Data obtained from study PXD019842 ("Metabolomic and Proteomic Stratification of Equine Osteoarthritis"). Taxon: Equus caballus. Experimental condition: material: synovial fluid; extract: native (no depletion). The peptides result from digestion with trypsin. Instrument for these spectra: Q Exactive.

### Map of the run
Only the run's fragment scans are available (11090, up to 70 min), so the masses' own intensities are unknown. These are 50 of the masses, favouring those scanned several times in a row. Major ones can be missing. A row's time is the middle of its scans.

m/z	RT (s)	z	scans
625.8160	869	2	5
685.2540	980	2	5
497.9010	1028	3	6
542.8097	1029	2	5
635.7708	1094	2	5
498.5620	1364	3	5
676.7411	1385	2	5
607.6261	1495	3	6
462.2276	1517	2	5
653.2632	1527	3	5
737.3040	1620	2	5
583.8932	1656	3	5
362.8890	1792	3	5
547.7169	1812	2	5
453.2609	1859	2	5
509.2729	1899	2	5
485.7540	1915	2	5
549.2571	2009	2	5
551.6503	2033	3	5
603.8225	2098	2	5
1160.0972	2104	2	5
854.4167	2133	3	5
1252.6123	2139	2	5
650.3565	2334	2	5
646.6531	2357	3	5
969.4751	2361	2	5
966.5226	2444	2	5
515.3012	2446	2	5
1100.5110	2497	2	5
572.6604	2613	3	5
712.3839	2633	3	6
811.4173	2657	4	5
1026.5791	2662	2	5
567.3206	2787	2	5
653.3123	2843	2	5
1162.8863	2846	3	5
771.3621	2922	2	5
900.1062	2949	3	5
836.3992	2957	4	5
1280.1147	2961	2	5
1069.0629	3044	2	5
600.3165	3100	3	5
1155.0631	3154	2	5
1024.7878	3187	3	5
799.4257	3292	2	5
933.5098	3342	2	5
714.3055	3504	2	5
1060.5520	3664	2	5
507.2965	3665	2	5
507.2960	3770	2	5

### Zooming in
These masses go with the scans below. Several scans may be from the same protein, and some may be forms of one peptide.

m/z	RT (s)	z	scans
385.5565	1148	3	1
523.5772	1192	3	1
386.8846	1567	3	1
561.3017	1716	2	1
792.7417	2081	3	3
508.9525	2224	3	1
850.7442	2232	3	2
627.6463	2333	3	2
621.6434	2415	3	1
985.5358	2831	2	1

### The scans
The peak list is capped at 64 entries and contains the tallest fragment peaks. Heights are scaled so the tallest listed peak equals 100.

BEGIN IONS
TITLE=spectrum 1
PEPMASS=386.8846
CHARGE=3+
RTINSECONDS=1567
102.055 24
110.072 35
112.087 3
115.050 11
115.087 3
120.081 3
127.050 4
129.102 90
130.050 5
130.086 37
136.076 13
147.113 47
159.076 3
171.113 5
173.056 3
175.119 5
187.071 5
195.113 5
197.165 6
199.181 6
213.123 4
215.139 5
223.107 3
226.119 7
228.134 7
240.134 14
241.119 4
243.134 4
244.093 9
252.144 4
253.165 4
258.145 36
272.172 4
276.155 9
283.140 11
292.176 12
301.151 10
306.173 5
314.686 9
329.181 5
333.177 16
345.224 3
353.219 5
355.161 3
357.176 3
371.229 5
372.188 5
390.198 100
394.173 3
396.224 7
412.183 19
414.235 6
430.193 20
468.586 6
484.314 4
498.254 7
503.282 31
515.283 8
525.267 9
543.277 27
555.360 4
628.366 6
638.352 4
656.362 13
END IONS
Annotation: y1 +K 147.113, y2 +E 276.155, y3 +G 333.177, y4 +G 390.198, y5 +I 503.282, y5^2 252.144, b2 +GD 173.056, b3 +K 301.151, b4 +E 430.193, b5 +L 543.277, b6 +L 656.362, y1-18 129.102, y1-17 130.086, y2-18 258.145, y4-18 372.188, b3-18 283.140, b4-18 412.183, b5-18 525.267, b6-18 638.352, b10-17^2 498.254, a5 515.283, a6 628.366, int(GG) 115.050, int(GE-28) 159.076, int(IG) 171.113, int(GE) 187.071, int(EL-28) 215.139, int(IGG) 228.134, int(EL) 243.134, int(GGE) 244.093, int(KEL-18) 353.219, int(IGGE) 357.176, int(KEL) 371.229, int(KELL) 484.314, imm. E 102.055
Candidates, best first: {"GDKELLIGGEK": 0.99}

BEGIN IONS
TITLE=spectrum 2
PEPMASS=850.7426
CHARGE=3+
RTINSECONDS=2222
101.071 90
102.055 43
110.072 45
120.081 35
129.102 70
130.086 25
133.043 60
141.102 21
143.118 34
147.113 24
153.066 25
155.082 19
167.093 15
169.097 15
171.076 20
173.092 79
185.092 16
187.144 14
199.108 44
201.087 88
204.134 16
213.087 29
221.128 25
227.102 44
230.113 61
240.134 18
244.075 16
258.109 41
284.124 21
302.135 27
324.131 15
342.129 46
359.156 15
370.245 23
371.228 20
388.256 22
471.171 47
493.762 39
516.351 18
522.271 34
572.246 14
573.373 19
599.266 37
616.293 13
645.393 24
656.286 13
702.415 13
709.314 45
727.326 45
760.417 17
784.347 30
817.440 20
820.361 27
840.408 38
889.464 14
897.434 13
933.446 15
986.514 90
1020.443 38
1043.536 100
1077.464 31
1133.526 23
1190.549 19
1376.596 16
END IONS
Annotation: y1 +K 147.113, y3 +QI 388.256, y4 +K[Carbamidomethyl] 573.373, y5 +E 702.415, y6 +D 817.440, y8 +PE 1043.536, y8^2 522.271, b2 +AE 201.087, b3 +T 302.135, b9 1020.443, b10 +I 1133.526, y1-18 129.102, y1-17 130.086, y3-18 370.245, y3-17 371.228, b3-18 284.124, b12-18 1376.596, a2 173.092, int(HAD) 324.131, int(PED) 342.129, int(PEDE) 471.171, int(PEDEK[Carbamidomethyl]) 656.286, int(PEDEK[Carbamidomethyl]Q) 784.347, imm. Q 101.071, imm. E 102.055, imm. H 110.072, imm. F 120.081, imm. C(cam) 133.043
Candidates, best first: {"AETFTFHADIC[Carbamidomethyl]TLPEDEK[Carbamidomethyl]QIK": 0.20, "AETFTFH[Carbamidomethyl]ADIC[Carbamidomethyl]TLPEDEKQIK": 0.15, "AETFTFHADIC[Carbamidomethyl]TLPEDE[Carbamidomethyl]KQIK": 0.10, "AETFTFHADIC[Carbamidomethyl]TLPED[Carbamidomethyl]EKQIK": 0.10}

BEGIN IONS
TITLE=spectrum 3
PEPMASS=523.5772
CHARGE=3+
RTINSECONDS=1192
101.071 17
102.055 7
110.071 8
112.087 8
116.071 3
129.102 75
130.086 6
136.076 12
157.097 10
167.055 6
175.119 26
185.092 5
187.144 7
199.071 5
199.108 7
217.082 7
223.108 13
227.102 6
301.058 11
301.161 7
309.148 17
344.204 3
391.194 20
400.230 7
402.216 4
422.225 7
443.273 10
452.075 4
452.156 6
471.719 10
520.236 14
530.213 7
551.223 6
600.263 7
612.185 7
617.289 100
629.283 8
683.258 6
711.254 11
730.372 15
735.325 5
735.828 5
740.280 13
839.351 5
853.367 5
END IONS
Annotation: y1 +R 175.119, y3 +SE 391.194, y4 +E 520.236, y5 +P 617.289, y5^2 309.148, y6 +L 730.372, y12^2 735.325, b2 +VG 157.097, b4 +SR 400.230, b5 +C[Trioxidation] 551.223, b6 +C[Carbamidomethyl] 711.254, b7 +K 839.351, y5-17 600.263, a2 129.102, a6 683.258, int(ES-18) 199.071, int(PE-28) 199.108, int(ES) 217.082, int(PE) 227.102, int(GSR) 301.161, int(C[Carbamidomethyl]KL) 402.216, int(GSRC[Trioxidation]) 452.156, imm. E 102.055, imm. R-17 112.087, y12^2+i 735.828
Candidates, best first: {"VGSRC[Trioxidation]C[Carbamidomethyl]KLPESER": 0.90}

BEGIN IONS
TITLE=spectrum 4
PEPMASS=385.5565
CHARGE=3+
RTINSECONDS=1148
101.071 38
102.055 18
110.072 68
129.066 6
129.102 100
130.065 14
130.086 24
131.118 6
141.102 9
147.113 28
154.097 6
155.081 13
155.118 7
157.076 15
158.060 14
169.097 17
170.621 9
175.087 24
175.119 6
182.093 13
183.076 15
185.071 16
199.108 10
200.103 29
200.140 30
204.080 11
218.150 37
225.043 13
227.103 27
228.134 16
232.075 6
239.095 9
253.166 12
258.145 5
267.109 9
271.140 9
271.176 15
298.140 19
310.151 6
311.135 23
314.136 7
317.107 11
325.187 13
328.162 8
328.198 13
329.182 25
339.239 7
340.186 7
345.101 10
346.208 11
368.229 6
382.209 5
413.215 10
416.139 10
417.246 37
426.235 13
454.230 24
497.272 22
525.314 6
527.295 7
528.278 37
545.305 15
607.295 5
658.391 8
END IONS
Annotation: y1 +K 147.113, y2 +A 218.150, y3 +Q 346.208, y4 +A 417.246, y5 +Q 545.305, y6 +L 658.391, b2 +AK 200.140, b3 +A 271.176, b4 +P 368.229, b5 +E 497.272, y1-18 129.102, y1-17 130.086, y3-18 328.198, y3-17 329.182, y5-17 528.278, b3-18 253.166, int(AQA) 271.140, int(APE) 298.140, int(QAQ) 328.162, int(PEL) 340.186, int(KAPE) 426.235, imm. Q 101.071, imm. E 102.055
Candidates, best first: {"AKAPELQAQAK": 0.99}

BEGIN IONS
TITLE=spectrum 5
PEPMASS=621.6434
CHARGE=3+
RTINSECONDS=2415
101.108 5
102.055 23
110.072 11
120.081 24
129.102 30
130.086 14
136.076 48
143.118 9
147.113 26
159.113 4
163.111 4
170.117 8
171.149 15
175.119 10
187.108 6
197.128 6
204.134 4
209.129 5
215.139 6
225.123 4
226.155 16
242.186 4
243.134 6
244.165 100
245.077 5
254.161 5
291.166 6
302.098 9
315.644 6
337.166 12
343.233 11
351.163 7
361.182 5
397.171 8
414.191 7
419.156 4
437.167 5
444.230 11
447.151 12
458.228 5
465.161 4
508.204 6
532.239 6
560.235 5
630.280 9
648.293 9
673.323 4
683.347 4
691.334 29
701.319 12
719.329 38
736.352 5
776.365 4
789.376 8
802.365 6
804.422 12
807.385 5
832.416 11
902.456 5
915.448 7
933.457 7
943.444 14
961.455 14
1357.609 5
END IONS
Annotation: y1 +K 147.113, y2 +P 244.165, y3 +V 343.233, y7 789.376, y8 +L 902.456, b2 +RP 254.161, b3 +C[Carbamidomethyl] 414.191, b5 +FS 648.293, b6 +A 719.329, b7 +L 832.416, b8 +E 961.455, b12 1357.609, y1-18 129.102, y1-17 130.086, y2-18 226.155, b5-18 630.280, b5-18^2 315.644, b6-18 701.319, b6-18^2 351.163, b8-18 943.444, a6 691.334, a7 804.422, a8 933.457, int(VP) 197.128, int(LE-28) 215.139, int(LE-18) 225.123, int(LE) 243.134, int(LD[Dehydrated]EG) 397.171, int(D[Dehydrated]EGY) 447.151, imm. K 101.108, imm. E 102.055, imm. F 120.081, imm. Y 136.076
Candidates, best first: {"RPC[Carbamidomethyl]FSALELD[Dehydrated]EGYVPK": 0.70, "RPC[Carbamidomethyl]FSALELDE[Dehydrated]GYVPK": 0.10}

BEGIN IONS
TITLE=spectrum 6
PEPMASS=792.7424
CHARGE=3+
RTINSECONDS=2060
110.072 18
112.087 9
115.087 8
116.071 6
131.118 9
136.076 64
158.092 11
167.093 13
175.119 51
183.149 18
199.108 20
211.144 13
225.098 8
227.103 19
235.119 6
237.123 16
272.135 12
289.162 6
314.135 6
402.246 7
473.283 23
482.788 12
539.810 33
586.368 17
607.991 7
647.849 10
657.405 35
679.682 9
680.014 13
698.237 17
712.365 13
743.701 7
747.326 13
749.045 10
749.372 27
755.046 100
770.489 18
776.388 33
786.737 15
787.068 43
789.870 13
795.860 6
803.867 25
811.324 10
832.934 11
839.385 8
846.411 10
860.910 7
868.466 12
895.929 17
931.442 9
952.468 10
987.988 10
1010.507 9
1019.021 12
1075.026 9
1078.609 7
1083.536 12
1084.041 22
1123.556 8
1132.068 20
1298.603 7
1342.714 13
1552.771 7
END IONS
Annotation: y1 +R 175.119, y2 +N 289.162, y3 +L 402.246, y4 +A 473.283, y5 +L 586.368, y6 +A 657.405, y7 +L 770.489, y8^2 +H[Carbamidomethyl] 482.788, y9 +N 1078.609, y9^2 539.810, y11^2 +SE 647.849, y13^2 +PC[Carbamidomethyl] 776.388, y14^2 +L 832.934, y17^2 +SER 1019.021, y17^3 679.682, y18^2 +E 1083.536, y19^2 +P 1132.068, y19^3 755.046, b2 +LP 211.144, b6 712.365, b11 1298.603, b13^2 +NH[Carbamidomethyl] 803.867, b15^2 +LA 895.929, b16^2 +L 952.468, b17^2 +A 987.988, y1-17 158.092, y2-17 272.135, y17-17^2 1010.507, y18-17^2 1075.026, y19-17^2 1123.556, a2 183.149, precursor-18^3 786.737, precursor-17^3 787.068, int(PE-28) 199.108, int(PE) 227.103, int(PES) 314.135, imm. H 110.072, imm. R-17 112.087, y17^3+i 680.014, y18^2+i 1084.041
Candidates, best first: {"LPESERLPC[Carbamidomethyl]SENH[Carbamidomethyl]LALALNR": 0.90}

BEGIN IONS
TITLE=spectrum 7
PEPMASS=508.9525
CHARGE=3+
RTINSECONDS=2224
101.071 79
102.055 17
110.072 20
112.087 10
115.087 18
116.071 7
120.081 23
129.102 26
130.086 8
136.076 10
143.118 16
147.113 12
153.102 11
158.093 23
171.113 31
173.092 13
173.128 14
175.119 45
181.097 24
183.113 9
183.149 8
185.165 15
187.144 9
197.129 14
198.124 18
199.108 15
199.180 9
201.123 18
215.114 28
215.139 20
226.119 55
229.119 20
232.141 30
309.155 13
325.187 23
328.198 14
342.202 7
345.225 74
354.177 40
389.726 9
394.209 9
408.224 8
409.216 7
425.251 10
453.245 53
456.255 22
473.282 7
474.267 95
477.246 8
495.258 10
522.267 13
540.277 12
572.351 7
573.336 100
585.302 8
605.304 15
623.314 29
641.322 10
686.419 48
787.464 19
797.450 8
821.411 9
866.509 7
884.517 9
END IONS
Annotation: y1 +R 175.119, y2 +G 232.141, y3 +I 345.225, y4 +E 474.267, y5 +V 573.336, y6 +L 686.419, y7 +T 787.464, y8 +P 884.517, b2 +[Carbamidomethyl]-AP 226.119, b3 +Q 354.177, b4 +V 453.245, b5 +S 540.277, b6 +T 641.322, y1-17 158.093, y2-17 215.114, y3-17 328.198, y4-18 456.255, y8-18 866.509, b5-18 522.267, b6-18 623.314, b8-18 821.411, a1 101.071, a2 198.124, a4 425.251, int(IG-28) 143.118, int(IG) 171.113, int(TP-18) 181.097, int(TL-28) 187.144, int(TL-18) 197.129, int(TP) 199.108, int(VE-28) 201.123, int(TL) 215.139, int(VE) 229.119, int(PQV) 325.187, int(LVE) 342.202, imm. E 102.055, imm. R-17 112.087
Candidates, best first: {"[Carbamidomethyl]-APQVSTPTLVEIGR": 0.75}

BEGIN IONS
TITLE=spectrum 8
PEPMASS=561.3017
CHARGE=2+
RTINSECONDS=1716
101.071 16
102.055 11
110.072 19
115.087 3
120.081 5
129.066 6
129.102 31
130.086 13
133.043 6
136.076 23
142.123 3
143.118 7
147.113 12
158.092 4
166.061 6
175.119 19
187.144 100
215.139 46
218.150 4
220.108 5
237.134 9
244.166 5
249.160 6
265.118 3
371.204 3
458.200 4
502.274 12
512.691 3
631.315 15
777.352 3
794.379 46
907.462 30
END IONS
Annotation: y1 +R 175.119, y5 631.315, y6 +Y 794.379, y7 +I 907.462, b2 +TL 215.139, y1-17 158.092, y3-17 458.200, y6-17 777.352, a2 187.144, imm. Y 136.076
Candidates, best first: {"TLIYGVNE[Carbamidomethyl]R": 0.75}

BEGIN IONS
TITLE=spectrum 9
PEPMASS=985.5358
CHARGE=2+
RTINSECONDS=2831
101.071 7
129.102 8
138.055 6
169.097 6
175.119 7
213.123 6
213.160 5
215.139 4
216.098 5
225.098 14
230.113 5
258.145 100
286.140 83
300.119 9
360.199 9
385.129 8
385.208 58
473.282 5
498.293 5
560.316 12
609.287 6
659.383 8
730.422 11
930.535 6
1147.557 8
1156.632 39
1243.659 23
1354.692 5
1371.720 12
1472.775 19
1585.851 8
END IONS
Annotation: y1 +R 175.119, y3 +GQ 360.199, y4 +L 473.282, y5 +S 560.316, y6 +V 659.383, y7 +A 730.422, y9 +SL 930.535, y11 +PE 1156.632, y12 +S 1243.659, y13 +Q 1371.720, y14 +T 1472.775, y15 +L 1585.851, b3 +GDI 286.140, b4 +V 385.208, b5 +L 498.293, y13-17 1354.692, a3 258.145, int(IV) 213.160, int(LT) 215.139, int(QS) 216.098, int(TQ) 230.113, imm. Q 101.071
Candidates, best first: {"GDIVLTQSPESLAVSLGQR": 0.99}

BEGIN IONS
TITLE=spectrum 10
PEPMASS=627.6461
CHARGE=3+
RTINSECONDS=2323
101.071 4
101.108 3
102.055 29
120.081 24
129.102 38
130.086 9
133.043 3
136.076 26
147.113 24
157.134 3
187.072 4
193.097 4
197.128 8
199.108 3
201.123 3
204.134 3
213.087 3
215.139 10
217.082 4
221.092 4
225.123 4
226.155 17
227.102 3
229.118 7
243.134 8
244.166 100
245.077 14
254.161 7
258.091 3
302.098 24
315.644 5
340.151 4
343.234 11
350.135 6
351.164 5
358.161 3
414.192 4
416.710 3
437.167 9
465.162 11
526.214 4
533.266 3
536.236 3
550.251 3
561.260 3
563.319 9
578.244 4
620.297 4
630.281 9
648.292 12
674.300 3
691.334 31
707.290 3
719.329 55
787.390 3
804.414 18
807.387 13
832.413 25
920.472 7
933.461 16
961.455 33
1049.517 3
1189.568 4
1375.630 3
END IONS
Annotation: y1 +K 147.113, y2 +P 244.166, y3 +V 343.234, y5 +GY 563.319, y7 +DE 807.387, y8 +L 920.472, y9 +E 1049.517, b2 +RP 254.161, b3 +C[Carbamidomethyl] 414.192, b4 +F 561.260, b5 +S 648.292, b6 +A 719.329, b7 +L 832.413, b7^2 416.710, b8 +E 961.455, b10 +LD 1189.568, b12 +EG 1375.630, y1-18 129.102, y1-17 130.086, y2-18 226.155, b5-18 630.281, b5-18^2 315.644, b6-18^2 351.164, a4 533.266, a5 620.297, a6 691.334, a7 804.414, a8 933.461, int(EG) 187.072, int(GY-28) 193.097, int(VP) 197.128, int(LD-28) 201.123, int(LE-28) 215.139, int(DE-28) 217.082, int(GY) 221.092, int(LE-18) 225.123, int(LD) 229.118, int(LE) 243.134, int(DE) 245.077, int(PC[Carbamidomethyl]) 258.091, int(DEG) 302.098, int(ELD-18) 340.151, int(EGY) 350.135, int(ELD) 358.161, int(DEGY) 465.162, imm. K 101.108, imm. E 102.055, imm. F 120.081, imm. C(cam) 133.043, imm. Y 136.076
Candidates, best first: {"RPC[Carbamidomethyl]FSALELDEGYVPK": 0.99}

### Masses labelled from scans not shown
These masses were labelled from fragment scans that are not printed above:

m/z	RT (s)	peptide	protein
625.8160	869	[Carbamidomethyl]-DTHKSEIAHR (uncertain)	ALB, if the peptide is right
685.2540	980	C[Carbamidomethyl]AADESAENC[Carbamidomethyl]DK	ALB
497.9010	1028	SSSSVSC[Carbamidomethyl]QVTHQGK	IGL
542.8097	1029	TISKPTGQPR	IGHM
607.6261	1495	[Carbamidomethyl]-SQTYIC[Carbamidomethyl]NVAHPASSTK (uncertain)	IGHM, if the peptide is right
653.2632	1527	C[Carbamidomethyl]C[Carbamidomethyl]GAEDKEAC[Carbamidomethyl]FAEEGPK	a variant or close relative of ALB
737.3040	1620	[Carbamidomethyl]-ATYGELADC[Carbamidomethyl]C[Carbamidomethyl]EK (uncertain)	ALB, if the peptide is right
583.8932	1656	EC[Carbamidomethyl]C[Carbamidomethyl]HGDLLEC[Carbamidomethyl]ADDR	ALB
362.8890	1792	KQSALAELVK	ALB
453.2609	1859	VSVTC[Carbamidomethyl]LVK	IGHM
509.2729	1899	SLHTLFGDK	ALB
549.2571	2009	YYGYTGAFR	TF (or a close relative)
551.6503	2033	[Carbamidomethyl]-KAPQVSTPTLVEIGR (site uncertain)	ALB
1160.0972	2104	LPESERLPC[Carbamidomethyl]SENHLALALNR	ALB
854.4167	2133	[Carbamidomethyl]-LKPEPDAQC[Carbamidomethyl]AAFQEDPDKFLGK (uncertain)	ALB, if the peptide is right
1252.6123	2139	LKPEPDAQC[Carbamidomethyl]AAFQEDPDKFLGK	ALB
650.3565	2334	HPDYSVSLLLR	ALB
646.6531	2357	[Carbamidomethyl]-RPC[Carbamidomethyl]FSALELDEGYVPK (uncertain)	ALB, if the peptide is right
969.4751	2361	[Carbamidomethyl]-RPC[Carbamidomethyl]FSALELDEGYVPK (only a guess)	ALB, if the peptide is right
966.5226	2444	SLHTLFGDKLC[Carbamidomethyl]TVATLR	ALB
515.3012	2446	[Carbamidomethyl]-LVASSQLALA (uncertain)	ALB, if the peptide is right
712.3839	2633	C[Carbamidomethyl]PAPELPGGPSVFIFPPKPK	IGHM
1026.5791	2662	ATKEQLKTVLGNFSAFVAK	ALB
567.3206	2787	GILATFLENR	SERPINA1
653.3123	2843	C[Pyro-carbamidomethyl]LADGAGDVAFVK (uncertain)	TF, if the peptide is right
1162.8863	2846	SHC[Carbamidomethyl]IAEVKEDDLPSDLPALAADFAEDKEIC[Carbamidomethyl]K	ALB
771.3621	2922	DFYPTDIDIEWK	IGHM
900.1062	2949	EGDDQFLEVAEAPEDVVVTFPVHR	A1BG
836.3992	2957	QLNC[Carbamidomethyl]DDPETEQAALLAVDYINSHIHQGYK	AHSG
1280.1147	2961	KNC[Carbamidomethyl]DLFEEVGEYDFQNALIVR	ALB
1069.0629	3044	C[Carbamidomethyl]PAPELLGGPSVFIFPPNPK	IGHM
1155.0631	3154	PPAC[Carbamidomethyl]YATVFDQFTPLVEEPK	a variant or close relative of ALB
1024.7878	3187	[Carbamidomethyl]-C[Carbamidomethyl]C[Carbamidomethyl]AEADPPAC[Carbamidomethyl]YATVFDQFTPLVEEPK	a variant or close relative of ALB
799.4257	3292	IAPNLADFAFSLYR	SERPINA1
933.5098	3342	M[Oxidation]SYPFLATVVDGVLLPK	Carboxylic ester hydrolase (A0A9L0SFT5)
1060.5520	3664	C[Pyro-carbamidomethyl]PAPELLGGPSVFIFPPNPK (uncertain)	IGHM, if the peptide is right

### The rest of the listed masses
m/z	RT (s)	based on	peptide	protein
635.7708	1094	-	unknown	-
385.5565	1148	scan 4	AKAPELQAQAK	a variant or close relative of APOA2
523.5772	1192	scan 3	VGSRC[Trioxidation]C[Carbamidomethyl]KLPESER	ALB
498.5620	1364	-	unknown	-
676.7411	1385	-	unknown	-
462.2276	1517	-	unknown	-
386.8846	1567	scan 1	GDKELLIGGEK	FGA
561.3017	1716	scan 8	TLIYGVNE[Carbamidomethyl]R (uncertain)	a variant or close relative of IGL, if the peptide is right
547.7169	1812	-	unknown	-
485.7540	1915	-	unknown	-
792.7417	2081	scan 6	LPESERLPC[Carbamidomethyl]SENH[Carbamidomethyl]LALALNR	ALB
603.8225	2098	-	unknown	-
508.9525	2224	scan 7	[Carbamidomethyl]-APQVSTPTLVEIGR (uncertain)	ALB, if the peptide is right
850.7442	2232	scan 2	AETFTFHADIC[Carbamidomethyl]TLPEDEK[Carbamidomethyl]QIK (only a guess)	ALB, if the peptide is right
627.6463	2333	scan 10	RPC[Carbamidomethyl]FSALELDEGYVPK	ALB
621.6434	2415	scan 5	RPC[Carbamidomethyl]FSALELD[Dehydrated]EGYVPK (uncertain)	ALB, if the peptide is right
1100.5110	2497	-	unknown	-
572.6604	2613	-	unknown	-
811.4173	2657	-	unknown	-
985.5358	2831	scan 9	GDIVLTQSPESLAVSLGQR	Ig-like domain-containing protein (A0A9L0S2A5)
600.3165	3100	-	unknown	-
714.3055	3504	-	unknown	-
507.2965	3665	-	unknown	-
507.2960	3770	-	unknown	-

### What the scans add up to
- Scans 3, 6 and 10: 3 peptides of Albumin (ALB, P35747). These scans cover residues 456-482 and 508-523 of its 607 residues. Scans 2, 5 and 7 may belong here too.